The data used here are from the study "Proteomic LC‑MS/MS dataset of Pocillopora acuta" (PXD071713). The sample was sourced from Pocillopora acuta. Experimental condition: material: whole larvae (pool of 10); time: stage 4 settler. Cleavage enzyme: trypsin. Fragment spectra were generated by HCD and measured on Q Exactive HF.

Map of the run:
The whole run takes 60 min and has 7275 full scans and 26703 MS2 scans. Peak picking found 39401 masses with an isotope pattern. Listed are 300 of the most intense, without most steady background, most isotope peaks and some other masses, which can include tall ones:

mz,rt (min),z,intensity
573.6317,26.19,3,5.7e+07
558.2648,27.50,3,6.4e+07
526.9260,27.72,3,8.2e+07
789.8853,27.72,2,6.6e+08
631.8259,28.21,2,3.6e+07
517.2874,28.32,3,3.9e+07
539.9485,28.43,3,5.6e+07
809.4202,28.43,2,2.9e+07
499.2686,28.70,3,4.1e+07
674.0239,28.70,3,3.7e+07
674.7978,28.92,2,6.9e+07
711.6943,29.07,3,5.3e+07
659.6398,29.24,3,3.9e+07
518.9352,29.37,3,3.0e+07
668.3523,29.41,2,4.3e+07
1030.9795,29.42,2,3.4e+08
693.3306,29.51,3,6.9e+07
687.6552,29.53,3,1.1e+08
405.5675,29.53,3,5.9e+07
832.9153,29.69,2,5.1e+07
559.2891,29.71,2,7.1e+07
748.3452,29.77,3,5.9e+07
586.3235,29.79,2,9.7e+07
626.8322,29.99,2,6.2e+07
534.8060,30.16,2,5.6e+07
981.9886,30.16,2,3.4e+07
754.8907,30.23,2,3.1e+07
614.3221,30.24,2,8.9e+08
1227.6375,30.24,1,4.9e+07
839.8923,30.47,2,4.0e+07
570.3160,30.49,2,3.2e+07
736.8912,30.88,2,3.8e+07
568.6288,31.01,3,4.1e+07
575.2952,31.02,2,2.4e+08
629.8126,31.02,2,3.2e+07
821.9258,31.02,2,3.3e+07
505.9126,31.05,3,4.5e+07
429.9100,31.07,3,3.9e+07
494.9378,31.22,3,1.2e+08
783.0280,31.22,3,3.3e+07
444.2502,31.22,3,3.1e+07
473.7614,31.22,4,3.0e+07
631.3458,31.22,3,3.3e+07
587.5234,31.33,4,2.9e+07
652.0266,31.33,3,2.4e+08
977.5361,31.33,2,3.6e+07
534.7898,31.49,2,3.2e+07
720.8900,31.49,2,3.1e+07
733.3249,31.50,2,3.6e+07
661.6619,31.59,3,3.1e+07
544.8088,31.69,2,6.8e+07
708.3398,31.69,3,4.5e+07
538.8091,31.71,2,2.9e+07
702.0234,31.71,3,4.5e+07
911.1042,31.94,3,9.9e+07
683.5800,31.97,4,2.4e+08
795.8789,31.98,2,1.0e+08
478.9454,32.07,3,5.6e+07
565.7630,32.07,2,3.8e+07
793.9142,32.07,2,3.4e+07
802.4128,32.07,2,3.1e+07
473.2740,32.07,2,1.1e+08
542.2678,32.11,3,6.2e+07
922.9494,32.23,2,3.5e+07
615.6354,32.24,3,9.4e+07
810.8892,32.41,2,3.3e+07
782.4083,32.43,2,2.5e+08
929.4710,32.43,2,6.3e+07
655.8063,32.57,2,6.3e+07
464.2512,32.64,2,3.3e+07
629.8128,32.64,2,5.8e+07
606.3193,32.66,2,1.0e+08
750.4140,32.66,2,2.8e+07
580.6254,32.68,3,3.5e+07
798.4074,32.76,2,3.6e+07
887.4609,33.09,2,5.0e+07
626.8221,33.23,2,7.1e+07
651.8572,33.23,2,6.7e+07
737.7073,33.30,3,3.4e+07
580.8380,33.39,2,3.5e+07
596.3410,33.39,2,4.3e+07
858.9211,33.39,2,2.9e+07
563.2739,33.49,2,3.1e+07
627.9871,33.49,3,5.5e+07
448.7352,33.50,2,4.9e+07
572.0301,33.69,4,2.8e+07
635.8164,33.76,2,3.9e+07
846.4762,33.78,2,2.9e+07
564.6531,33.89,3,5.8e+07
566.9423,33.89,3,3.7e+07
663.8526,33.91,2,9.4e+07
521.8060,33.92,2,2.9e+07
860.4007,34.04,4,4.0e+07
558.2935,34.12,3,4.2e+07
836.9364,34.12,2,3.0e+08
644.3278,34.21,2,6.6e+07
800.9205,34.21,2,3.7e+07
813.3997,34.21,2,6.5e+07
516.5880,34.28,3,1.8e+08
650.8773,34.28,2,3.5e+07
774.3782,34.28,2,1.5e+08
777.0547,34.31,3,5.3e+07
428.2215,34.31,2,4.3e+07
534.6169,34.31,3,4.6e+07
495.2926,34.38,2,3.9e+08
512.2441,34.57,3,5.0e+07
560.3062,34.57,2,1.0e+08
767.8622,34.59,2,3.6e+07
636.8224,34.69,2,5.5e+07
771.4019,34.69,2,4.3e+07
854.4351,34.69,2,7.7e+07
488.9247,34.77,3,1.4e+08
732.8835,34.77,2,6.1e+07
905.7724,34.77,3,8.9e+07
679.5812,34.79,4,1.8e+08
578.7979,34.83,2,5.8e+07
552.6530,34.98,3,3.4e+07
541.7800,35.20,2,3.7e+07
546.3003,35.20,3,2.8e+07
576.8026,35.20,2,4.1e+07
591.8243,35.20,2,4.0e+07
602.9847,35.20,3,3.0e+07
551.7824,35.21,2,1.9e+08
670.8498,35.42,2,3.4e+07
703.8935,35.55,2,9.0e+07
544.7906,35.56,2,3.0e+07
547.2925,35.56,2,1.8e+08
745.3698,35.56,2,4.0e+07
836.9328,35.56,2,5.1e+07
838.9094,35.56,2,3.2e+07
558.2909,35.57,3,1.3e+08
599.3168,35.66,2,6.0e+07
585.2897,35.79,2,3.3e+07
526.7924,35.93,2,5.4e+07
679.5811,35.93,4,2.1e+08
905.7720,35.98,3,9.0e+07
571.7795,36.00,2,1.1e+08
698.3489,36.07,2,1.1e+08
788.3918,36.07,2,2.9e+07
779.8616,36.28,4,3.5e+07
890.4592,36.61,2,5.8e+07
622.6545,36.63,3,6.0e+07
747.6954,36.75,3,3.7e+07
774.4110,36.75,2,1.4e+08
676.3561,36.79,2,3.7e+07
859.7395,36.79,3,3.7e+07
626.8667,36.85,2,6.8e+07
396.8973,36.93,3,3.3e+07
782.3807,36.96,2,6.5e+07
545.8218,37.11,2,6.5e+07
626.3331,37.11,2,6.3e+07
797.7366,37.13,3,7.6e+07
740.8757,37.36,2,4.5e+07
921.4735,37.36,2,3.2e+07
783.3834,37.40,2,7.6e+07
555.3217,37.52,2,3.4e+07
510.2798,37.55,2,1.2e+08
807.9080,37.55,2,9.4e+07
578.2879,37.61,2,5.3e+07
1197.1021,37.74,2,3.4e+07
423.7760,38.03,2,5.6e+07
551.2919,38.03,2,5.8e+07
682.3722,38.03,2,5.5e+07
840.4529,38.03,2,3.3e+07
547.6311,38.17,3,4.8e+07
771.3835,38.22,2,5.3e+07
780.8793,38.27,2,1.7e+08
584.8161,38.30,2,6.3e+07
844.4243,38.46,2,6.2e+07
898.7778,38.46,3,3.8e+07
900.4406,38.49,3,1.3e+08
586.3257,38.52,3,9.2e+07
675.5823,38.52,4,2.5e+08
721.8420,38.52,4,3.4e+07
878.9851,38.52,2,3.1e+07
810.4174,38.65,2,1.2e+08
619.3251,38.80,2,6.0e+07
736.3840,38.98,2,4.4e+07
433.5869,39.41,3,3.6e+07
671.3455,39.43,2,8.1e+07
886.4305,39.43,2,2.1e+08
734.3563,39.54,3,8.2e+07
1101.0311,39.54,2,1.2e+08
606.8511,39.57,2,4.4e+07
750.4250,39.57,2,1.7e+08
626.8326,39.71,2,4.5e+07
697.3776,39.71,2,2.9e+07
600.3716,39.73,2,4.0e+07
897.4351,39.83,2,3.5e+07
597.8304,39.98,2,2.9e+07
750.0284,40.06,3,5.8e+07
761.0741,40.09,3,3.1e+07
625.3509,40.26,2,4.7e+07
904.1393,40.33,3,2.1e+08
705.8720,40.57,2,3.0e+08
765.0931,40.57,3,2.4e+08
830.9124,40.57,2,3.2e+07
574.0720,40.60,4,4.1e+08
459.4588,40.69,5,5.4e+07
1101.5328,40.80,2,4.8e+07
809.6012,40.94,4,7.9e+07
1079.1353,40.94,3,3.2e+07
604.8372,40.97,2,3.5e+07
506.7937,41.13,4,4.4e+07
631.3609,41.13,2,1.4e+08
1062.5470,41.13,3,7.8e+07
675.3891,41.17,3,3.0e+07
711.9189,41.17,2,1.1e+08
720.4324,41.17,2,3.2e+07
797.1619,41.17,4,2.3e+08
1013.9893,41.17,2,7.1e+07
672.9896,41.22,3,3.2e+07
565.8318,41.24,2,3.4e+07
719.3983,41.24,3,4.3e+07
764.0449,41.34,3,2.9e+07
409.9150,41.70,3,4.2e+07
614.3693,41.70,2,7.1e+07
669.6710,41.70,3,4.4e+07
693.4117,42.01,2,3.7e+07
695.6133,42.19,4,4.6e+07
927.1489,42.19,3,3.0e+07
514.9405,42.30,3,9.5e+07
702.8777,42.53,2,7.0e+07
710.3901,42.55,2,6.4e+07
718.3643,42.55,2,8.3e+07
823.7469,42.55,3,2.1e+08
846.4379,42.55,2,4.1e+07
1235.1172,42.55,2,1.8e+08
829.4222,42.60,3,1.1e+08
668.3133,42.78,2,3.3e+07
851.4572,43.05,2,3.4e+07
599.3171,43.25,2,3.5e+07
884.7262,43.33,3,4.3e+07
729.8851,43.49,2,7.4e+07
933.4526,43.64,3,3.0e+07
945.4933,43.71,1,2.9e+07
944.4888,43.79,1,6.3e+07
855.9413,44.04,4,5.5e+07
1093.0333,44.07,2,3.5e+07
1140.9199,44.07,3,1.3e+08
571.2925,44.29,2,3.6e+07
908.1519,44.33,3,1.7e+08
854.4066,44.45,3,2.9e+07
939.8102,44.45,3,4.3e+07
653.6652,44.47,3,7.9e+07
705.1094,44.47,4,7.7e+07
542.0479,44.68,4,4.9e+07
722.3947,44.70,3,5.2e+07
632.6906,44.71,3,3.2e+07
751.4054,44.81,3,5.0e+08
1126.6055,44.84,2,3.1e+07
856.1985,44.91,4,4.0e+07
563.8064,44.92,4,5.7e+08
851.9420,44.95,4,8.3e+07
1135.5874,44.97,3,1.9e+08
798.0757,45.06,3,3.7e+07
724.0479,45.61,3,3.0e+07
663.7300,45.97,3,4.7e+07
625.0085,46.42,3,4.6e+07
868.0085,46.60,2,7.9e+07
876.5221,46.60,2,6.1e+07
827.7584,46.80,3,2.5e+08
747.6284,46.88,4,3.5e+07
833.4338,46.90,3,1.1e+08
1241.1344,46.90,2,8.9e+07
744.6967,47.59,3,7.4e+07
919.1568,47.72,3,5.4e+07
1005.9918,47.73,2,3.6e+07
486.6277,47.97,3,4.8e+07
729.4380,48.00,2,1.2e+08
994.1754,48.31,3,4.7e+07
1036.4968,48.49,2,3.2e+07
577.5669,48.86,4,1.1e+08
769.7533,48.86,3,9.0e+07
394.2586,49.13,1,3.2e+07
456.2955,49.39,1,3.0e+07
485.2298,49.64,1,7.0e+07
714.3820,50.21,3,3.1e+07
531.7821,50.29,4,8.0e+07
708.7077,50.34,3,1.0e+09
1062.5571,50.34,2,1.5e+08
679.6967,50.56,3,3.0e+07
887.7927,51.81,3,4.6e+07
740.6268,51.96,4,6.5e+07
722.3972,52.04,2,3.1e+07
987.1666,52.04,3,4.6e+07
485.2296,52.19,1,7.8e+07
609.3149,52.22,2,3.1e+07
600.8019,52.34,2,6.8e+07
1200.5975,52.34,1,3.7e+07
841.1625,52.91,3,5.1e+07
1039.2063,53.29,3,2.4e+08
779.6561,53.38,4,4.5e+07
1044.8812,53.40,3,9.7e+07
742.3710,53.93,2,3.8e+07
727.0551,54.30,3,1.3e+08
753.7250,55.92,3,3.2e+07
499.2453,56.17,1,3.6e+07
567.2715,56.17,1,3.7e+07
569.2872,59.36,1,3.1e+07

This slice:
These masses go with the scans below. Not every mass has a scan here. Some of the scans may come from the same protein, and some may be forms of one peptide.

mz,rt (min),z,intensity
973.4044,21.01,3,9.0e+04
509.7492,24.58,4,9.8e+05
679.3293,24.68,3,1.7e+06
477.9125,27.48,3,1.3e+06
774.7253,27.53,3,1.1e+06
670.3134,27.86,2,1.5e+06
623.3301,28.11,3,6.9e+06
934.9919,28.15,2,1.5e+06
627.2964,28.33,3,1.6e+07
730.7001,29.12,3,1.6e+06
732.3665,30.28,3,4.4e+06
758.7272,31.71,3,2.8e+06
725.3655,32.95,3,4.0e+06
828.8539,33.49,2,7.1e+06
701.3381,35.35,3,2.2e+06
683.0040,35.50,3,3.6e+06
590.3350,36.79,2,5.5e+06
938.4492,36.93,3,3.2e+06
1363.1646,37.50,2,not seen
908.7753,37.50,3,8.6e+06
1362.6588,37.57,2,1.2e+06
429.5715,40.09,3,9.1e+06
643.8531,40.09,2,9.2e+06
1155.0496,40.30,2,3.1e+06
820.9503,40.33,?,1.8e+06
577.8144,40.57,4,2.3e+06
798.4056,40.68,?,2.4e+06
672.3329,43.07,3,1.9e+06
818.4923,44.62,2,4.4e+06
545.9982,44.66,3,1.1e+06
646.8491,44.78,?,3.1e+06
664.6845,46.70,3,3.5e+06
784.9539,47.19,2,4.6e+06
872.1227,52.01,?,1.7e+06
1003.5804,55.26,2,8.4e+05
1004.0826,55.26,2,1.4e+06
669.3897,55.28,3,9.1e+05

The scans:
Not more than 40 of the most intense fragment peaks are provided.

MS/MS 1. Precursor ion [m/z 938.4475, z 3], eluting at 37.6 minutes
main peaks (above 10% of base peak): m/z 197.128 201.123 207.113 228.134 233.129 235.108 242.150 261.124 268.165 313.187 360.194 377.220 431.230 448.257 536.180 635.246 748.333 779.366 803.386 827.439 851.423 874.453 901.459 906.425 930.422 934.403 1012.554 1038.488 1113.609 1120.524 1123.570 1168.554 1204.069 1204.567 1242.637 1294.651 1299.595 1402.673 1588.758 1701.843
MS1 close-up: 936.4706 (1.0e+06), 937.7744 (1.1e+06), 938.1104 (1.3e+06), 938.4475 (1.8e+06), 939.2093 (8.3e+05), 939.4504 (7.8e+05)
Fragment annotation:
mz,ion
827.439,y_7
1168.554,y_19++
242.150,b_3
1588.758,y_13
1402.673,y_12
1204.567,y_20++ iso1
536.180,int PYC[Carbamidomethyl]D
1038.488,y_17++
1701.843,y_14
748.333,int PYC[Carbamidomethyl]DVL
1012.554,y_9
207.113,int AY-CO
1204.069,y_20++
235.108,int AY
1113.609,y_10
851.423,y_14++
1242.637,y_11
233.129,int PY-CO
261.124,int PY
228.134,int NL
Putative IDs:
- GLAYAPYC[Carbamidomethyl]DVLWC[Carbamidomethyl]ETGKPNLQEAR isolated at M+2 - 0.90
Protein: isocitrate lyase (PMEA_00025214, A0AAU9XKU0, Pocillopora meandrina)

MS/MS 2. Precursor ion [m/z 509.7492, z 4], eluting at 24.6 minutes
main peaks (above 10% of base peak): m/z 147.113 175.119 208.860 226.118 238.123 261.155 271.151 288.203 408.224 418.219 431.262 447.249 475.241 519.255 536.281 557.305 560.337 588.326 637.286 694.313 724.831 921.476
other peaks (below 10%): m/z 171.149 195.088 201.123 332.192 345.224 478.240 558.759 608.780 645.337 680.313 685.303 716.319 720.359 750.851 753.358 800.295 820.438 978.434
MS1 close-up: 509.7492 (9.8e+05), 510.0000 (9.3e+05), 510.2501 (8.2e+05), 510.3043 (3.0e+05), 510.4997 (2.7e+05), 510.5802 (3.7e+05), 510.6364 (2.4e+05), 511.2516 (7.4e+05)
Fragment annotation:
mz,ion
475.241,b_4
588.326,b_5
694.313,b_12++
408.224,y_3
147.113,y_1
271.151,b_2
724.831,y_12++
261.155,y_2
418.219,b_3
519.255,y_4-NH3
536.281,y_4
238.123,b_4++
921.476,y_8
637.286,b_11++
820.438,y_7
978.434,b_8
716.319,y_12-NH3++
685.303,b_12-H2O++
750.851,b_13++
608.780,b_10++
Putative IDs:
- RNFGLC[Carbamidomethyl]TEHTGNLQFNK - 0.99
Protein: SUEL-type lectin domain-containing protein (pdam_00018895, A0A3M6UBL7, Pocillopora damicornis)

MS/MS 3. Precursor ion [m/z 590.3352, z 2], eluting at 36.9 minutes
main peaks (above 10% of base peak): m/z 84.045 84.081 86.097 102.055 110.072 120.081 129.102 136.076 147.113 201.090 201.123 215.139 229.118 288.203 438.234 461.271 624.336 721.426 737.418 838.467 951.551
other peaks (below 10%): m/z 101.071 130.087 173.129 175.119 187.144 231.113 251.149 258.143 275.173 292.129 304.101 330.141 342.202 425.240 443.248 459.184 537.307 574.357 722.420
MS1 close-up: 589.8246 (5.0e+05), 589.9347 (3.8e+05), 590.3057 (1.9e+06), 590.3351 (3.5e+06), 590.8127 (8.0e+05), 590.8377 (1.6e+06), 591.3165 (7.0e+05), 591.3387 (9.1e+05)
Fragment annotation:
mz,ion
86.097,immonium L/I
201.123,a_2
229.118,b_2
129.102,y_1-H2O
838.467,y_7
136.076,immonium Y
624.336,y_5
737.418,y_6
147.113,y_1
438.234,y_3
84.081,immonium K-NH3
951.551,y_8
215.139,int LT
84.045,immonium Q-NH3
275.173,y_2
292.129,int YQ
187.144,int LT-CO
130.087,y_1-NH3
258.143,y_2-NH3
425.240,b_4-H2O
537.307,y_4
342.202,b_3
101.071,immonium Q
443.248,b_4
Putative IDs:
- DLLTLSVYQK - 0.99
Protein: Cytochrome b-c1 complex subunit 2, mitochondrial (pdam_00005401, A0A3M6U3S5, Pocillopora damicornis)

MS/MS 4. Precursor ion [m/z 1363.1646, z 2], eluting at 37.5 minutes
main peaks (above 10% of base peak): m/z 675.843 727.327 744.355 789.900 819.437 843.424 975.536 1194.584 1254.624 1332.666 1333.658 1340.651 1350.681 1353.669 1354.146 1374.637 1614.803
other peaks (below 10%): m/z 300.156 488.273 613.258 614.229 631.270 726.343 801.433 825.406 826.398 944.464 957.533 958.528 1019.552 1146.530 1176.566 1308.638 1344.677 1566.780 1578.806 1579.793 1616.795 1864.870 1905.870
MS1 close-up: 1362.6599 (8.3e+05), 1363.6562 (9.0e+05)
Fragment annotation:
mz,ion
1350.681,y_11
975.536,y_8
1254.624,y_23++
1354.146,p-NH3++
819.437,y_7
1333.658,y_11-NH3
789.900,y_13++
1374.637,b_14
843.424,b_9
1353.669,p-H2O++
744.355,b_8
1332.666,y_11-H2O
727.327,b_8-NH3
826.398,b_9-NH3
631.270,b_7
726.343,b_8-H2O
1578.806,y_13
958.528,y_8-H2O iso1
944.464,b_10
825.406,b_9-H2O
1864.870,y_16-NH3
613.258,b_7-H2O
1146.530,b_12
957.533,y_8-H2O
1905.870,b_18
801.433,y_7-H2O
Putative IDs:
- TDANSAALVTSDIDPYDRPFLTGER isolated at M+1 - 0.90
Protein: isocitrate lyase (PMEA_00025214, A0AAU9XKU0, Pocillopora meandrina)

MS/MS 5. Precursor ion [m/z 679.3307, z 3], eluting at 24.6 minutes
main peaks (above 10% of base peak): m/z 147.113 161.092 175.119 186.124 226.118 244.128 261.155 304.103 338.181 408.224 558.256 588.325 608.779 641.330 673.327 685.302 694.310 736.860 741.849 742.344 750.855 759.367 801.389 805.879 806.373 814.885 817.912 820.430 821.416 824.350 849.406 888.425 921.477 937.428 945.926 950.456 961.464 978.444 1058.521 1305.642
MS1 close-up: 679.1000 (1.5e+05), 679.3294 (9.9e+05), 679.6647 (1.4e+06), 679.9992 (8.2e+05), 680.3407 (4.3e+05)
The same neutral mass as scan 2, at another charge and at about the same time. Shared peaks include scan 2's b_10++, b_12++, b_13++, y_1, y_2, y_3, y_7 and y_8.
Fragment annotation:
mz,ion
694.310,b_12++
978.444,b_8
750.855,b_13++
814.885,b_14++
921.477,y_8
673.327,p-H2O+++
261.155,y_2
820.430,y_7
147.113,y_1
558.256,b_9++
408.224,y_3
806.373,b_14-NH3++
588.325,b_5
950.456,a_8
685.302,b_12-H2O++
244.128,y_2-NH3
742.344,b_13-NH3++
888.425,b_15++
741.849,b_13-H2O++
805.879,b_14-H2O++
608.779,b_10++
849.406,b_7
Putative IDs:
- RNFGLC[Carbamidomethyl]TEHTGNLQFNK - 0.99
Protein: SUEL-type lectin domain-containing protein (pdam_00018895, A0A3M6UBL7, Pocillopora damicornis)

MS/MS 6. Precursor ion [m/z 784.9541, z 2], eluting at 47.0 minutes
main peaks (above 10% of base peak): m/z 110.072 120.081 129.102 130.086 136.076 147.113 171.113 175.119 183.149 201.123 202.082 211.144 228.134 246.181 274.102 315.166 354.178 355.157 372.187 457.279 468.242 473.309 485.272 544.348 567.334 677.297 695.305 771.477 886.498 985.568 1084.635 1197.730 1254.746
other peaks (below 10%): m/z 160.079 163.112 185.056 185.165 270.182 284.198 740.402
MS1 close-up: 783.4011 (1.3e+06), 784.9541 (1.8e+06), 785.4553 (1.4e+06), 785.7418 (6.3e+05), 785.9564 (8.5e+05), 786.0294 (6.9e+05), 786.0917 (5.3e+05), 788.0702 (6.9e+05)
Fragment annotation:
mz,ion
202.082,b_2
985.568,y_9
1084.635,y_10
1254.746,y_12
129.102,y_1-H2O
886.498,y_8
372.187,b_4
147.113,y_1
771.477,y_7
485.272,b_5
473.309,y_4
315.166,b_3
228.134,int NI
457.279,a_5
468.242,b_5-NH3
354.178,b_4-H2O
544.348,y_5
246.181,y_2
130.086,y_1-NH3
1197.730,y_11
171.113,int IG
284.198,int IGL
270.182,int GLV
185.056,b_2-NH3
Putative IDs:
- SNIGLVVDNLANIVK - 0.99
Protein: Cytochrome b-c1 complex subunit 2, mitochondrial (pdam_00005401, A0A3M6U3S5, Pocillopora damicornis)

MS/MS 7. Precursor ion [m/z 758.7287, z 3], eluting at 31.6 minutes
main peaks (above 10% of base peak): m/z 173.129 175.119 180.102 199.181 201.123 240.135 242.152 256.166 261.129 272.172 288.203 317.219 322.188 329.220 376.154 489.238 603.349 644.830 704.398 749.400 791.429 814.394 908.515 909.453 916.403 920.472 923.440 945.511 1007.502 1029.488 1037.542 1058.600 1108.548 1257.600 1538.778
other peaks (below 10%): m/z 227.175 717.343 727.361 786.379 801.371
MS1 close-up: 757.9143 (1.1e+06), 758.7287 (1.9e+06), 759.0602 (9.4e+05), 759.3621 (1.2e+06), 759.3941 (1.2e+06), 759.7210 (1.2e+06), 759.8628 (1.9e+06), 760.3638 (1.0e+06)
Fragment annotation:
mz,ion
288.203,y_2
791.429,y_7
1007.502,y_9
175.119,y_1
201.123,b_2
1538.778,y_14
173.129,a_2
704.398,y_6
1108.548,y_10
920.472,y_8
240.135,b_3-H2O
603.349,y_5
Putative IDs:
- LSGVYSKPVSFTSESTSIDIR isolated at M+1 - 0.99
Protein: Sushi, von Willebrand factor type A, EGF and pentraxin domain-containing protein 1 (PMEA_00005976, A0AAU9WDN6, Pocillopora meandrina)

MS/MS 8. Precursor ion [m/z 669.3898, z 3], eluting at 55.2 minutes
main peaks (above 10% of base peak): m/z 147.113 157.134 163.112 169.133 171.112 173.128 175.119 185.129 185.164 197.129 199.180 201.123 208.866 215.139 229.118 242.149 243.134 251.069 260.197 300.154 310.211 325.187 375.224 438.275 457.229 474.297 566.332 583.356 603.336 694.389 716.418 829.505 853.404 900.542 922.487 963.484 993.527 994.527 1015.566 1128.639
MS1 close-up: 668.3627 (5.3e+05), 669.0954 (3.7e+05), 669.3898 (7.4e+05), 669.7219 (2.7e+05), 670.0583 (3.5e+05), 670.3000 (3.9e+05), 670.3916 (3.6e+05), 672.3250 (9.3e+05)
Fragment annotation:
mz,ion
716.418,y_6
1015.566,y_9
157.134,a_2
603.336,y_5
694.389,int PVLQQQ
260.197,y_2
197.129,int PV
185.129,b_2
242.149,int LQ
829.505,y_7
438.275,int PVLQ
566.332,int PVLQQ
900.542,y_8
147.113,y_1
243.134,int LE
474.297,y_4
310.211,int LPV
375.224,y_3
169.133,int PV-CO
201.123,int ID-CO
457.229,int LEVD
229.118,int ID
215.139,int LE-CO
300.154,int IDA
Putative IDs:
- ALPVLQQQIDALLEVDIK - 0.99
Protein: ENTH domain-containing protein (pdam_00003970, A0A3M6TE87, Pocillopora damicornis)

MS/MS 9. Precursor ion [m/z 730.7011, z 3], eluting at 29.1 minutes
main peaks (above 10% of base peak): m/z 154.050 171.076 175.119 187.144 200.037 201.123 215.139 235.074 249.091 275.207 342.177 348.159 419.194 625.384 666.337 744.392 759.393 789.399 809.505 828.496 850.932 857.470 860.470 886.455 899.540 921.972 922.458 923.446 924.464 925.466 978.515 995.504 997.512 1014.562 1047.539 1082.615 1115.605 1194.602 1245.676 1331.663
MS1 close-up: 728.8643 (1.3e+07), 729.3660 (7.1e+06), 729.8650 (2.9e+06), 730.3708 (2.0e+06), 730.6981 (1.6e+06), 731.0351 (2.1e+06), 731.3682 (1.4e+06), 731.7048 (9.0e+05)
Fragment annotation:
mz,ion
235.074,b_2
921.972,y_18++
886.455,y_17++
1331.663,y_11
978.515,y_19++
850.932,y_16++
348.159,b_3
1194.602,y_10
666.337,y_11++
1047.539,y_9
171.076,b_2-CH4SO
275.207,y_2
419.194,b_4
Putative IDs:
- SM[Oxidation]IAAGAAAVHFEDQLASEKK - 0.90
Protein: isocitrate lyase (PMEA_00025214, A0AAU9XKU0, Pocillopora meandrina)

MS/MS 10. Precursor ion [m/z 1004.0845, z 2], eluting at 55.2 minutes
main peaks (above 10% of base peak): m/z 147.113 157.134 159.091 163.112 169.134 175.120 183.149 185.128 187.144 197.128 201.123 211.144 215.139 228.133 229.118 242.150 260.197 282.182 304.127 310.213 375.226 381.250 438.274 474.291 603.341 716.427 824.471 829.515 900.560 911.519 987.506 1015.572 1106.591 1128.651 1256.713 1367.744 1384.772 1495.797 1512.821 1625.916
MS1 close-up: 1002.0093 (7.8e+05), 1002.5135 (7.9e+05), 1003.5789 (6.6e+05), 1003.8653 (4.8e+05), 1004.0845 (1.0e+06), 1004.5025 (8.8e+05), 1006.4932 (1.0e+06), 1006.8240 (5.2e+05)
Fragment annotation:
mz,ion
197.128,int PV
169.134,int PV-CO
310.213,int LPV
211.144,int LP
183.149,int LP-CO
911.519,y_16++
381.250,b_4
1015.572,y_9
1384.772,y_12
260.197,y_2
1128.651,y_10
282.182,b_3
147.113,y_1
1256.713,y_11
1367.744,y_12-NH3
1512.821,y_13
716.427,y_6
603.341,y_5
1625.916,y_14
1495.797,y_13-NH3
438.274,int PVLQ
474.291,y_4
375.226,y_3
242.150,int LQ
201.123,int ID-CO
157.134,a_2
829.515,y_7
229.118,int ID
185.128,b_2
Putative IDs:
- ALPVLQQQIDALLEVDIK isolated at M+1 - 0.99
Protein: ENTH domain-containing protein (pdam_00003970, A0A3M6TE87, Pocillopora damicornis)

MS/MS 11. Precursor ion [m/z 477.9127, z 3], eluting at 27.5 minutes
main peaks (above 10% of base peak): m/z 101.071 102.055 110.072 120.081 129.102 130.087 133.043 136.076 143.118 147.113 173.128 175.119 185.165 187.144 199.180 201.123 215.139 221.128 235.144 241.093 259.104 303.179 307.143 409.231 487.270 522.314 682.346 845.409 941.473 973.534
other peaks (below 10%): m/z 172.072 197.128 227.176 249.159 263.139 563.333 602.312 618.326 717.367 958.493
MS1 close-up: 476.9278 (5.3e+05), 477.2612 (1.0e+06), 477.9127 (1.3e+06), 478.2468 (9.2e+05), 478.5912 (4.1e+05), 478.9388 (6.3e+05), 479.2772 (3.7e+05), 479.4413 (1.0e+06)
Fragment annotation:
mz,ion
187.144,a_2
136.076,immonium Y
409.231,y_3
845.409,y_6
175.119,y_1
682.346,y_5
110.072,immonium H
173.128,int SL-CO
133.043,immonium C(cam)
215.139,b_2
522.314,y_4
259.104,int GNS
201.123,int SL
941.473,y_7-NH3
241.093,int GNS-H2O
958.493,y_7
197.128,b_2-H2O
172.072,int GN
Putative IDs:
- TLGNSLYC[Carbamidomethyl]LPHR isolated at M+1 - 0.99
Protein: Cytochrome b-c1 complex subunit 2, mitochondrial (pdam_00005401, A0A3M6U3S5, Pocillopora damicornis)

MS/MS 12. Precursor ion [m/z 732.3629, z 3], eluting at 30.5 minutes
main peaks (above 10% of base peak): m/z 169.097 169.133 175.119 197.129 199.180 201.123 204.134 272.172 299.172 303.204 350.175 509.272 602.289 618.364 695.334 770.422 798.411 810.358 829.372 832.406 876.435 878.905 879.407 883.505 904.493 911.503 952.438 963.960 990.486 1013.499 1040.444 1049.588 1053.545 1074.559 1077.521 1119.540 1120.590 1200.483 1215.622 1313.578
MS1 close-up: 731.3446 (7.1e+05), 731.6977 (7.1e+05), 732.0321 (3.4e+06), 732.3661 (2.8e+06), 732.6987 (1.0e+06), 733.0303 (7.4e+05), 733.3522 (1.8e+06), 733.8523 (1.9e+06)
Fragment annotation:
mz,ion
169.097,b_2
963.960,y_17++
1200.483,y_10
879.407,y_15++ iso1
1013.499,y_18++
1313.578,y_11
695.334,y_6
878.905,y_15++
829.372,y_14++
509.272,y_4
810.358,y_7
1040.444,y_9
Putative IDs:
- APVGLVTDKIC[Carbamidomethyl]ETDADNTFK isolated at M+1 - 0.99
Protein: SUEL-type lectin domain-containing protein (pdam_00018895, A0A3M6UBL7, Pocillopora damicornis)

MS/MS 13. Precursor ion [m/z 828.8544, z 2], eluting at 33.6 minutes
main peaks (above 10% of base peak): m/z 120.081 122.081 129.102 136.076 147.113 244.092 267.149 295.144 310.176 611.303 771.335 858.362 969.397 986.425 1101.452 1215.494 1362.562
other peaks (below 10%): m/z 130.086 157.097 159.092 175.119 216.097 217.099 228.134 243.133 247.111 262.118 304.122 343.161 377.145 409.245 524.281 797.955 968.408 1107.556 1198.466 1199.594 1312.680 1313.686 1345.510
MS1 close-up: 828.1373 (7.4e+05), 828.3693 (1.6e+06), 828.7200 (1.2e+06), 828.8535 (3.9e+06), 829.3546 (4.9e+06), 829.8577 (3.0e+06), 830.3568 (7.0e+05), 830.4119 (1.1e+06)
Fragment annotation:
mz,ion
120.081,immonium F
267.149,a_2
295.144,b_2
858.362,y_7
1215.494,y_10
1362.562,y_11
1101.452,y_9
129.102,y_1-H2O
310.176,y_2
136.076,immonium Y
147.113,y_1
244.092,int DQ
986.425,y_8
771.335,y_6
969.397,y_8-NH3
611.303,y_5
262.118,int FN
377.145,int FND
130.086,y_1-NH3
409.245,y_3
1198.466,y_10-NH3
216.097,int QS
968.408,y_8-H2O
Putative IDs:
- FFFNDQSC[Carbamidomethyl]SDVYK - 0.99
Protein: SUEL-type lectin domain-containing protein (pdam_00018895, A0A3M6UBL7, Pocillopora damicornis)

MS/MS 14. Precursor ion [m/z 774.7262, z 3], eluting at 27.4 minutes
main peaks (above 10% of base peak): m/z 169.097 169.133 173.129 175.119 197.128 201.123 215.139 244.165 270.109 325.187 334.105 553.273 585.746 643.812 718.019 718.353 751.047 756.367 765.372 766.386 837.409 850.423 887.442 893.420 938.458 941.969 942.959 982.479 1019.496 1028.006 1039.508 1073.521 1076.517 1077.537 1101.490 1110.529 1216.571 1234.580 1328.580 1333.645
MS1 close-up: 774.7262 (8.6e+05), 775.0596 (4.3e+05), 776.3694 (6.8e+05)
Fragment annotation:
mz,ion
1028.006,y_18++
1077.537,y_19++
942.959,y_16++
169.097,b_2
893.420,y_15++
1328.580,y_11
938.458,y_8
1019.496,y_18-NH3++
751.047,y_20+++
1039.508,y_9
325.187,b_4
Putative IDs:
- APVGLVTDKIC[Carbamidomethyl]ETDADNTFKK - 0.90
Protein: SUEL-type lectin domain-containing protein (pdam_00018895, A0A3M6UBL7, Pocillopora damicornis)

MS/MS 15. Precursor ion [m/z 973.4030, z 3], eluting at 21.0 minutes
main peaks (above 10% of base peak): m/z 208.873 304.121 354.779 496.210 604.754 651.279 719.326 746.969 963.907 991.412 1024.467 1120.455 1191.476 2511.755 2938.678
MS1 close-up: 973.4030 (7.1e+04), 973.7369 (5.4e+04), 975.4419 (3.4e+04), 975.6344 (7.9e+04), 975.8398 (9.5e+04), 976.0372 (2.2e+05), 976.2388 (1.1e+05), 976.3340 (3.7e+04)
Fragment annotation: none
Putative IDs: unidentified

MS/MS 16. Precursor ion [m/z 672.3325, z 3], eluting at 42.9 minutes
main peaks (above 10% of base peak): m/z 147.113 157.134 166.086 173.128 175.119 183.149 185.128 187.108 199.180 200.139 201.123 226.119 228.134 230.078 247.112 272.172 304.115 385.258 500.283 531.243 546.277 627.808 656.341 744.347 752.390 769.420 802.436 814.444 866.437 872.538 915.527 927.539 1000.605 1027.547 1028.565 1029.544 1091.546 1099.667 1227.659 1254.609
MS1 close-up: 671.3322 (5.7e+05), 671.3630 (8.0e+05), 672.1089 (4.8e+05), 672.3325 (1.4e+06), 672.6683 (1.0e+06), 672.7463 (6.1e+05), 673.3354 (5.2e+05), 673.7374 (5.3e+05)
Fragment annotation:
mz,ion
1091.546,y_8
546.277,y_8++
1027.547,y_8-CH4SO
175.119,y_1
157.134,a_2
185.128,b_2
866.437,y_6
627.808,y_9++
802.436,y_6-CH4SO
1254.609,y_9
Putative IDs:
- LADNFSLYPQFM[Oxidation]FHLR - 0.90
Protein: Protein transport protein SEC23 (pdam_00015189, A0A3M6U474, Pocillopora damicornis)

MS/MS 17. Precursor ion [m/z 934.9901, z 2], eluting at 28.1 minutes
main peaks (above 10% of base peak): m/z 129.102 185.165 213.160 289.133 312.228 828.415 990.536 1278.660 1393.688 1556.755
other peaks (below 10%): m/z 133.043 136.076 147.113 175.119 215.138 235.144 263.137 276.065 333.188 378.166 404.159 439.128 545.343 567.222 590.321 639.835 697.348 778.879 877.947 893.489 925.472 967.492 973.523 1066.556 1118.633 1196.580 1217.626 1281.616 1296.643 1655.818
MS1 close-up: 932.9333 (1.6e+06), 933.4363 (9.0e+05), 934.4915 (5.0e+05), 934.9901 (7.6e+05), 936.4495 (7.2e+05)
Fragment annotation:
mz,ion
990.536,y_9
213.160,b_2
185.165,a_2
1393.688,y_12
1556.755,y_13
1278.660,y_11
312.228,b_3
289.133,int C[Carbamidomethyl]K
828.415,y_14++
1118.633,y_10
778.879,y_13++
136.076,immonium Y
333.188,y_3
439.128,int YDC[Carbamidomethyl]
639.835,y_11++
1655.818,y_14
175.119,y_1
378.166,int VYD
893.489,y_8
276.065,int DC[Carbamidomethyl]
697.348,y_12++
877.947,y_15++
590.321,b_5
404.159,int DC[Carbamidomethyl]K
133.043,immonium C(cam)
567.222,int YDC[Carbamidomethyl]K
545.343,y_5
235.144,int VY-CO
263.137,int VY
Putative IDs:
- IVVYDC[Carbamidomethyl]KPGYQLVGTR isolated at M+1 - 0.99
Protein: Sushi, von Willebrand factor type A, EGF and pentraxin domain-containing protein 1 (PMEA_00005976, A0AAU9WDN6, Pocillopora meandrina)

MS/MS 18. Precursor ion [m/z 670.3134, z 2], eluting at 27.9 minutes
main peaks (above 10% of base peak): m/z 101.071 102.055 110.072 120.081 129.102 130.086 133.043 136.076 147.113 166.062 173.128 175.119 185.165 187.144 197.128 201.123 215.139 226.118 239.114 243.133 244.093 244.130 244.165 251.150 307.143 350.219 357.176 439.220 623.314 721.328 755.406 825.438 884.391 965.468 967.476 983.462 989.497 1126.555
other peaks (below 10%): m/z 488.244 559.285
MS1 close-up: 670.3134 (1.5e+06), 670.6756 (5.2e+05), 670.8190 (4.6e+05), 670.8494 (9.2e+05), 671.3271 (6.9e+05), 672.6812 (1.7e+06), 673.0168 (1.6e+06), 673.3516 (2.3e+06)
Fragment annotation:
mz,ion
136.076,immonium Y
884.391,y_7
102.055,a_1
244.093,b_2
175.119,y_1
721.328,y_6
983.462,y_8
133.043,immonium C(cam)
357.176,b_3
439.220,b_4-NH3
Putative IDs:
- ENLVYSADC[Carbamidomethyl]LR - 0.90
Protein: Cytochrome b-c1 complex subunit 2, mitochondrial (pdam_00005401, A0A3M6U3S5, Pocillopora damicornis)

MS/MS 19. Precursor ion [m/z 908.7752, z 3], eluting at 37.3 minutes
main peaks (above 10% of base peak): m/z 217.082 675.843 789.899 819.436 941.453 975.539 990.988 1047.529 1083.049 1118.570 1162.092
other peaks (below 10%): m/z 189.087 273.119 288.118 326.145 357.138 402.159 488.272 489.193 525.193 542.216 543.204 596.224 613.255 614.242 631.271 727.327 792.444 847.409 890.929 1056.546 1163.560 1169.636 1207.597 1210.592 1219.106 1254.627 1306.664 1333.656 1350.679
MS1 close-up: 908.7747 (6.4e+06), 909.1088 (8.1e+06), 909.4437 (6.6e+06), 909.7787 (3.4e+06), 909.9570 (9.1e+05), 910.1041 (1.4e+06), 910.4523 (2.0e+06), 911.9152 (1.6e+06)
Fragment annotation:
mz,ion
675.843,y_11++
941.453,y_16++
990.988,y_17++
1083.049,y_19++
1047.529,y_18++
819.436,y_7
1118.570,y_20++
217.082,b_2
1162.092,y_21++
789.899,y_13++
975.539,y_8
890.929,y_15++
488.272,y_8++
1350.679,y_11
288.118,b_3
1219.106,y_22++
614.242,b_7-NH3
847.409,y_14++
1254.627,y_23++
273.119,int ANS
727.327,b_8-NH3
1333.656,y_11-NH3
489.193,b_5
543.204,b_6-NH3
402.159,b_4
1210.592,y_22-NH3++
631.271,b_7
613.255,b_7-H2O
542.216,b_6-H2O
189.087,a_2
Putative IDs:
- TDANSAALVTSDIDPYDRPFLTGER - 0.99
Protein: isocitrate lyase (PMEA_00025214, A0AAU9XKU0, Pocillopora meandrina)

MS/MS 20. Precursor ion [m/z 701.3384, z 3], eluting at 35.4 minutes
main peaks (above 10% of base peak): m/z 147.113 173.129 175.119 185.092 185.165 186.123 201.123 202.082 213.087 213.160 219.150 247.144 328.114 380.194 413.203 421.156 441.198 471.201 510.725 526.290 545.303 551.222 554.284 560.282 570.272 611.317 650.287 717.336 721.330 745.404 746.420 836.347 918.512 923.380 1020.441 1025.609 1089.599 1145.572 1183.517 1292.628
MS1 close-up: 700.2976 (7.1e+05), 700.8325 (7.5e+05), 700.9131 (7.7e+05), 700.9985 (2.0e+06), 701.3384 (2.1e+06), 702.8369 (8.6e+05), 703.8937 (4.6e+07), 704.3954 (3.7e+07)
Fragment annotation:
mz,ion
745.404,y_6
611.317,b_5
175.119,y_1
918.512,b_8
1183.517,y_9
Putative IDs:
- ERPDLPPIC[Carbamidomethyl]YDPVLC[Carbamidomethyl]TR isolated at M+1 - 0.55
Protein: Protein transport protein SEC23 (pdam_00015189, A0A3M6U474, Pocillopora damicornis), if the peptide is right

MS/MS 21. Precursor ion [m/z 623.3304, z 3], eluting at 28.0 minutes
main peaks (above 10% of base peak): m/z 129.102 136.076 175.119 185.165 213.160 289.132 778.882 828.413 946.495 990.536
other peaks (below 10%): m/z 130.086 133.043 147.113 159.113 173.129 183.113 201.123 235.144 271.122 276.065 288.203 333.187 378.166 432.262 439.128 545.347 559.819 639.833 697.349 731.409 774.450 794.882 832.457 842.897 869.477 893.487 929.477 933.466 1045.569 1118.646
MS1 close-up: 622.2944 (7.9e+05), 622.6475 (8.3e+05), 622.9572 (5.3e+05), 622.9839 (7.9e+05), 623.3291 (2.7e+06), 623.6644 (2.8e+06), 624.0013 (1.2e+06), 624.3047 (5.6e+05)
Fragment annotation:
mz,ion
990.536,y_9
185.165,a_2
213.160,b_2
136.076,immonium Y
828.413,y_14++
778.882,y_13++
289.132,int C[Carbamidomethyl]K
175.119,y_1
639.833,y_11++
276.065,int DC[Carbamidomethyl]
697.349,y_12++
439.128,int YDC[Carbamidomethyl]
333.187,y_3
893.487,y_8
133.043,immonium C(cam)
559.819,y_10++
545.347,y_5
378.166,int VYD
432.262,y_4
1118.646,y_10
Putative IDs:
- IVVYDC[Carbamidomethyl]KPGYQLVGTR - 0.99
Protein: Sushi, von Willebrand factor type A, EGF and pentraxin domain-containing protein 1 (PMEA_00005976, A0AAU9WDN6, Pocillopora meandrina)

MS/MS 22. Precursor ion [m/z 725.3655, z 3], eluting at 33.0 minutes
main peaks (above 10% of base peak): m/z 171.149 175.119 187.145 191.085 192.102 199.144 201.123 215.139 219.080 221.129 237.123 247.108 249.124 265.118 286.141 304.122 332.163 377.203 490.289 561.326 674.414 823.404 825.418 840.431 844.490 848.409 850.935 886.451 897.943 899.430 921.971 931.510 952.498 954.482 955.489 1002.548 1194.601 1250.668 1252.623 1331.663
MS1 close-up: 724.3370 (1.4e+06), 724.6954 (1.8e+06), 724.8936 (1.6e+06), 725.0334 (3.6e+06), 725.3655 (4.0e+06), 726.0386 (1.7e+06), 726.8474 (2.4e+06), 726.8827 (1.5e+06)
Against scan 9, the neutral mass is about 16.01 Da lighter. Shared peaks include scan 9's y_10, y_11, y_16++, y_17++ and y_18++.
Fragment annotation:
mz,ion
219.080,b_2
886.451,y_17++
191.085,a_2
921.971,y_18++
850.935,y_16++
1331.663,y_11
332.163,b_3
1194.601,y_10
Putative IDs:
- SMIAAGAAAVHFEDQLASEKK - 0.90
Protein: isocitrate lyase (PMEA_00025214, A0AAU9XKU0, Pocillopora meandrina)

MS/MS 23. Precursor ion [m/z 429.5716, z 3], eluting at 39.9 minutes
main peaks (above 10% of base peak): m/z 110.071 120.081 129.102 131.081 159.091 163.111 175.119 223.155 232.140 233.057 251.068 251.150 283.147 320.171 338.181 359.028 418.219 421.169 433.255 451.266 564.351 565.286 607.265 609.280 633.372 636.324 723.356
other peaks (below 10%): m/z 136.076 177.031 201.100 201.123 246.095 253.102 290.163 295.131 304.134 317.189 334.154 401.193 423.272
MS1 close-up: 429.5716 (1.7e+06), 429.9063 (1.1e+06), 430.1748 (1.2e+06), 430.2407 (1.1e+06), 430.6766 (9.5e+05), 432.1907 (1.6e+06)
Fragment annotation:
mz,ion
120.081,immonium F
418.219,y_3
723.356,y_6
565.286,y_4
451.266,b_4
251.150,b_2
433.255,b_4-H2O
636.324,y_5
110.071,immonium H
232.140,y_2
223.155,a_2
159.091,immonium W
175.119,y_1
338.181,b_3
633.372,b_6-H2O
320.171,b_3-H2O
564.351,b_5
283.147,y_4++
423.272,a_4
401.193,y_3-NH3
317.189,b_6-H2O++
201.100,y_3-NH3++
334.154,int FW
201.123,int IS
Putative IDs:
- HISIISAFWGR - 0.99
Protein: SUEL-type lectin domain-containing protein (pdam_00018895, A0A3M6UBL7, Pocillopora damicornis)

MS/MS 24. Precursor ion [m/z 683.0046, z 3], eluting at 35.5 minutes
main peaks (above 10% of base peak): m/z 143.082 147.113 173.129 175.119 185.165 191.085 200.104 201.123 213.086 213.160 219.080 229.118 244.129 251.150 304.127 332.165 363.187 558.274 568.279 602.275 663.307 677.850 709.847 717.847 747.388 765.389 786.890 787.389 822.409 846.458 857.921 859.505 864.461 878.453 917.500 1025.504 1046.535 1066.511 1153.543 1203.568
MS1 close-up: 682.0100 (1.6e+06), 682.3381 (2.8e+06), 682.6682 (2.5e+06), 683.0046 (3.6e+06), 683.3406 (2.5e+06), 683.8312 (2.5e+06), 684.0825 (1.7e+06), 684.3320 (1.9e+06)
Fragment annotation:
mz,ion
219.080,b_2
191.085,a_2
1203.568,y_10
857.921,y_17++
147.113,y_1
822.409,y_16++
787.389,y_15++ iso1
1066.511,y_9
786.890,y_15++
602.275,y_10++
332.165,b_3
363.187,y_3
200.104,int AAG
Putative IDs:
- SMIAAGAAAVHFEDQLASEK isolated at M+1 - 0.90
Protein: isocitrate lyase (PMEA_00025214, A0AAU9XKU0, Pocillopora meandrina)

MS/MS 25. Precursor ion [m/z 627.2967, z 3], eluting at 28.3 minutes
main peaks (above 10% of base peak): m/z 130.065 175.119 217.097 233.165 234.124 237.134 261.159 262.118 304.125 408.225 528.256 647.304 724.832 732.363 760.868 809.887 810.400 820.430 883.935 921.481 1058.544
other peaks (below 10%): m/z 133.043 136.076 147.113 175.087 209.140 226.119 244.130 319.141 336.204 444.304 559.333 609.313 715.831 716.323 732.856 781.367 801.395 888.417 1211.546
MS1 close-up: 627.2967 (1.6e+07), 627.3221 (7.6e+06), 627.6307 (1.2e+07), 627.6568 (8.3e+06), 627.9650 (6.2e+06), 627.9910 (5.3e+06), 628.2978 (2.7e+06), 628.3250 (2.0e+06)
Compared with scan 2, this peptide measures about 156.10 Da lighter. Shared peaks include that scan's y_1, y_2, y_3, y_7, y_8 and y_12++. Moved by the same mass: scan 2's b_3 to 262.118 (b_2 here), b_4 to 319.141 (b_3 here).
Fragment annotation:
mz,ion
234.124,a_2
261.159,y_2
809.887,y_14++
262.118,b_2
408.225,y_3
820.430,y_7
1058.544,y_9
724.832,y_12++
921.481,y_8
147.113,y_1
716.323,y_12-NH3++
781.367,y_13++
133.043,immonium C(cam)
319.141,b_3
244.130,y_2-NH3
715.831,y_12-H2O++
Putative IDs:
- NFGLC[Carbamidomethyl]TEHTGNLQFNK - 0.99
Protein: SUEL-type lectin domain-containing protein (pdam_00018895, A0A3M6UBL7, Pocillopora damicornis)

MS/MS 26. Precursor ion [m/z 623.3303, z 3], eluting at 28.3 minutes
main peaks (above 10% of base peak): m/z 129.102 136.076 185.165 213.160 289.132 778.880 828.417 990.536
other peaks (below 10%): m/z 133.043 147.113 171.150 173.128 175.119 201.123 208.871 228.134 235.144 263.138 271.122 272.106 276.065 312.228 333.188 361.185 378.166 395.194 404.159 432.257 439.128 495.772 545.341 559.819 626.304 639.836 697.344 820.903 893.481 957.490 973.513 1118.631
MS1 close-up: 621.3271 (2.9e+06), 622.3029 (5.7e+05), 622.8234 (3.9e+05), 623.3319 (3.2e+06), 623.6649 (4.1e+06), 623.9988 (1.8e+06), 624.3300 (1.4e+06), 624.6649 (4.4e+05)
Same precursor as scan 21 and at about the same time. Recurring here: scan 21's y_8, y_9, y_10, y_10++, y_11++, y_12++, y_13++ and y_14++.
Fragment annotation:
mz,ion
990.536,y_9
185.165,a_2
213.160,b_2
828.417,y_14++
136.076,immonium Y
289.132,int C[Carbamidomethyl]K
778.880,y_13++
639.836,y_11++
697.344,y_12++
235.144,int VY-CO
276.065,int DC[Carbamidomethyl]
333.188,y_3
439.128,int YDC[Carbamidomethyl]
893.481,y_8
559.819,y_10++
175.119,y_1
378.166,int VYD
1118.631,y_10
432.257,y_4
133.043,immonium C(cam)
263.138,int VY
312.228,b_3
404.159,int DC[Carbamidomethyl]K
545.341,y_5
973.513,y_9-NH3
495.772,y_9++
957.490,b_8-H2O
Putative IDs:
- IVVYDC[Carbamidomethyl]KPGYQLVGTR - 0.99
Protein: Sushi, von Willebrand factor type A, EGF and pentraxin domain-containing protein 1 (PMEA_00005976, A0AAU9WDN6, Pocillopora meandrina)

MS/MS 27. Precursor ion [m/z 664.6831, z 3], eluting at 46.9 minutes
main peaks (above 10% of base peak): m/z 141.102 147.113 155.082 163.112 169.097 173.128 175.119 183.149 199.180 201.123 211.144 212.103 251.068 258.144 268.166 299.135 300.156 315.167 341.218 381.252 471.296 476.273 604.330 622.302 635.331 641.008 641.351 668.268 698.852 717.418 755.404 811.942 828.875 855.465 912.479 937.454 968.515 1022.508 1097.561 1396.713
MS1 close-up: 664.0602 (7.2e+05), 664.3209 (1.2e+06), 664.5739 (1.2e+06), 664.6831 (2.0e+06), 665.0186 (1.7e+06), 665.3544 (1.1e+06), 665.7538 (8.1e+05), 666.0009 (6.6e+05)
Fragment annotation:
mz,ion
755.404,y_13++
641.351,y_11++
147.113,y_1
855.465,y_15++
201.123,int SL
212.103,int PN
1097.561,y_9
141.102,a_2
968.515,y_8
698.852,y_12++
641.008,y_17+++
173.128,int SL-CO
169.097,b_2
717.418,y_6
912.479,y_16++
1396.713,y_12
300.156,int LDA
604.330,y_5
315.167,int NSL
476.273,y_4
811.942,y_14++
258.144,y_2-H2O
299.135,int PNS
Putative IDs:
- APNSLLDALENHLQSLEK - 0.99
Protein: ENTH domain-containing protein (pdam_00003970, A0A3M6TE87, Pocillopora damicornis)

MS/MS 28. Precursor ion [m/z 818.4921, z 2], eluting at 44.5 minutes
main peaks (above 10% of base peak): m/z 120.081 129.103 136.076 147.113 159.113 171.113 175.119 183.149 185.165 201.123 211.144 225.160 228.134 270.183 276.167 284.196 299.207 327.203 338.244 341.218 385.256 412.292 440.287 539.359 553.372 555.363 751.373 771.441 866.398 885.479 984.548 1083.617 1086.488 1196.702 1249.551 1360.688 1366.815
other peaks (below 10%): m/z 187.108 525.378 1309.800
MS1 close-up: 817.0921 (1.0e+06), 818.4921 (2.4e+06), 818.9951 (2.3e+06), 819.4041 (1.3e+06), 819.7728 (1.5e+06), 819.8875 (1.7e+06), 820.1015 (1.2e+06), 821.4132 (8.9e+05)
Fragment annotation:
mz,ion
1196.702,y_11
1083.617,y_10
984.548,y_9
385.256,y_3
327.203,b_4
885.479,y_8
129.103,a_2
175.119,y_1
412.292,a_5
440.287,b_5
183.149,int IP-CO
284.196,int LGI
555.363,y_5
1366.815,y_13
299.207,a_4
771.441,y_7
171.113,int LG
270.183,b_3
211.144,int IP
553.372,b_6
525.378,a_6
Putative IDs:
- GVLGIIVVNSEGIPIR - 0.99
Protein: Roadblock/LAMTOR2 domain-containing protein (pdam_00015293, A0A3M6TNW5, Pocillopora damicornis)

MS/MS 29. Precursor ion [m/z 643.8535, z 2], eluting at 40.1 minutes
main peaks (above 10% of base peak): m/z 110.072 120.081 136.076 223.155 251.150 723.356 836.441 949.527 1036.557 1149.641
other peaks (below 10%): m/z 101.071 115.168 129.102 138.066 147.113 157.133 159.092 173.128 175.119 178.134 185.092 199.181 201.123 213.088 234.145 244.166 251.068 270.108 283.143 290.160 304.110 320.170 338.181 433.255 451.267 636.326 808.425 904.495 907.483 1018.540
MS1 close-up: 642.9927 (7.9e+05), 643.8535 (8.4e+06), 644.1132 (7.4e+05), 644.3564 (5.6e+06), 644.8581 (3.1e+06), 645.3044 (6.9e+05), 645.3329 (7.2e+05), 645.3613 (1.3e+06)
The same neutral mass as scan 23, in a different charge state and at about the same time. Shared peaks include that scan's b_2, b_3, b_4, y_1, y_5 and y_6.
Fragment annotation:
mz,ion
1036.557,y_9
223.155,a_2
110.072,immonium H
251.150,b_2
1149.641,y_10
120.081,immonium F
836.441,y_7
723.356,y_6
949.527,y_8
175.119,y_1
338.181,b_3
320.170,b_3-H2O
1018.540,y_9-H2O
201.123,int IS
636.326,y_5
433.255,b_4-H2O
159.092,immonium W
451.267,b_4
173.128,int IS-CO
Putative IDs:
- HISIISAFWGR - 0.99
Protein: SUEL-type lectin domain-containing protein (pdam_00018895, A0A3M6UBL7, Pocillopora damicornis)

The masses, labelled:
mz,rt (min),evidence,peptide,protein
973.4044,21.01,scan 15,unassigned,-
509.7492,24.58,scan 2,RNFGLC[Carbamidomethyl]TEHTGNLQFNK,SUEL-type lectin domain-containing protein (A0A3M6UBL7)
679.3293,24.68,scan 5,RNFGLC[Carbamidomethyl]TEHTGNLQFNK,SUEL-type lectin domain-containing protein (A0A3M6UBL7)
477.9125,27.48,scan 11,TLGNSLYC[Carbamidomethyl]LPHR isolated at M+1,"Cytochrome b-c1 complex subunit 2, mitochondrial (A0A3M6U3S5)"
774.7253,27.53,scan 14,APVGLVTDKIC[Carbamidomethyl]ETDADNTFKK,SUEL-type lectin domain-containing protein (A0A3M6UBL7)
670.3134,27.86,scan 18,ENLVYSADC[Carbamidomethyl]LR,"Cytochrome b-c1 complex subunit 2, mitochondrial (A0A3M6U3S5)"
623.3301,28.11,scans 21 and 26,IVVYDC[Carbamidomethyl]KPGYQLVGTR,"Sushi, von Willebrand factor type A, EGF and pentraxin domain-containing protein 1 (A0AAU9WDN6)"
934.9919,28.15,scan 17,IVVYDC[Carbamidomethyl]KPGYQLVGTR isolated at M+1,"Sushi, von Willebrand factor type A, EGF and pentraxin domain-containing protein 1 (A0AAU9WDN6)"
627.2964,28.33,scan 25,NFGLC[Carbamidomethyl]TEHTGNLQFNK,SUEL-type lectin domain-containing protein (A0A3M6UBL7)
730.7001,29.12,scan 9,SM[Oxidation]IAAGAAAVHFEDQLASEKK,isocitrate lyase (A0AAU9XKU0)
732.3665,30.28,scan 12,APVGLVTDKIC[Carbamidomethyl]ETDADNTFK isolated at M+1,SUEL-type lectin domain-containing protein (A0A3M6UBL7)
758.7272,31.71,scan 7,LSGVYSKPVSFTSESTSIDIR isolated at M+1,"Sushi, von Willebrand factor type A, EGF and pentraxin domain-containing protein 1 (A0AAU9WDN6)"
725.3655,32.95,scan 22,SMIAAGAAAVHFEDQLASEKK,isocitrate lyase (A0AAU9XKU0)
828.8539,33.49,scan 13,FFFNDQSC[Carbamidomethyl]SDVYK,SUEL-type lectin domain-containing protein (A0A3M6UBL7)
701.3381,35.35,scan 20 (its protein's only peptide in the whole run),ERPDLPPIC[Carbamidomethyl]YDPVLC[Carbamidomethyl]TR isolated at M+1 (uncertain),"Protein transport protein SEC23 (A0A3M6U474), if the peptide is right (rests on one peptide)"
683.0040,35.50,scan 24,SMIAAGAAAVHFEDQLASEK isolated at M+1,isocitrate lyase (A0AAU9XKU0)
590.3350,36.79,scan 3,DLLTLSVYQK,"Cytochrome b-c1 complex subunit 2, mitochondrial (A0A3M6U3S5)"
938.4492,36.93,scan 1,GLAYAPYC[Carbamidomethyl]DVLWC[Carbamidomethyl]ETGKPNLQEAR isolated at M+2,isocitrate lyase (A0AAU9XKU0)
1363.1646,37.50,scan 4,TDANSAALVTSDIDPYDRPFLTGER isolated at M+1,isocitrate lyase (A0AAU9XKU0)
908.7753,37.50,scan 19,TDANSAALVTSDIDPYDRPFLTGER,isocitrate lyase (A0AAU9XKU0)
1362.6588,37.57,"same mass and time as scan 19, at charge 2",TDANSAALVTSDIDPYDRPFLTGER,isocitrate lyase (A0AAU9XKU0)
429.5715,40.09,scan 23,HISIISAFWGR,SUEL-type lectin domain-containing protein (A0A3M6UBL7)
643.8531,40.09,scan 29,HISIISAFWGR,SUEL-type lectin domain-containing protein (A0A3M6UBL7)
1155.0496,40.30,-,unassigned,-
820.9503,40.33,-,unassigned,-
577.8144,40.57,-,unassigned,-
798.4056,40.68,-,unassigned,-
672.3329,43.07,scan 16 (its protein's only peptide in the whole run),LADNFSLYPQFM[Oxidation]FHLR,Protein transport protein SEC23 (A0A3M6U474) (rests on one peptide)
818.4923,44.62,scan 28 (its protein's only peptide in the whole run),GVLGIIVVNSEGIPIR,Roadblock/LAMTOR2 domain-containing protein (A0A3M6TNW5) (rests on one peptide)
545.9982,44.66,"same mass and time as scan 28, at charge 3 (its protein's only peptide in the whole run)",GVLGIIVVNSEGIPIR,Roadblock/LAMTOR2 domain-containing protein (A0A3M6TNW5) (rests on one peptide)
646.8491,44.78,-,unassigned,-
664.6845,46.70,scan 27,APNSLLDALENHLQSLEK,ENTH domain-containing protein (A0A3M6TE87)
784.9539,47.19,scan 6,SNIGLVVDNLANIVK,"Cytochrome b-c1 complex subunit 2, mitochondrial (A0A3M6U3S5)"
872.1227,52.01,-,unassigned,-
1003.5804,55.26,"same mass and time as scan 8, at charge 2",ALPVLQQQIDALLEVDIK,ENTH domain-containing protein (A0A3M6TE87)
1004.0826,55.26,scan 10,ALPVLQQQIDALLEVDIK isolated at M+1,ENTH domain-containing protein (A0A3M6TE87)
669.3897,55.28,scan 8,ALPVLQQQIDALLEVDIK,ENTH domain-containing protein (A0A3M6TE87)

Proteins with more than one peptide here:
- Scans 1, 4, 9, 19, 22 and 24: 4 peptides of isocitrate lyase (PMEA_00025214, A0AAU9XKU0, Pocillopora meandrina). These scans cover residues 157-177, 216-240 and 259-282 of its 426 residues.
- Scans 2, 5, 12, 13, 14, 23, 25 and 29: 6 peptides of SUEL-type lectin domain-containing protein (pdam_00018895, A0A3M6UBL7, Pocillopora damicornis). These scans cover residues 183-210, 239-251 and 1909-1929 of its 2021 residues.
- Scans 3, 6, 11 and 18: 4 peptides of Cytochrome b-c1 complex subunit 2, mitochondrial (pdam_00005401, A0A3M6U3S5, Pocillopora damicornis). These scans cover residues 176-201, 244-255 and 342-351 of its 488 residues.
- Scans 7, 17, 21 and 26: 2 peptides of Sushi, von Willebrand factor type A, EGF and pentraxin domain-containing protein 1 (PMEA_00005976, A0AAU9WDN6, Pocillopora meandrina). These scans cover residues 2174-2189 and 2279-2299 of its 2435 residues.
- Scans 8, 10 and 27: 2 peptides of ENTH domain-containing protein (pdam_00003970, A0A3M6TE87, Pocillopora damicornis). These scans cover residues 165-182 and 268-285 of its 643 residues.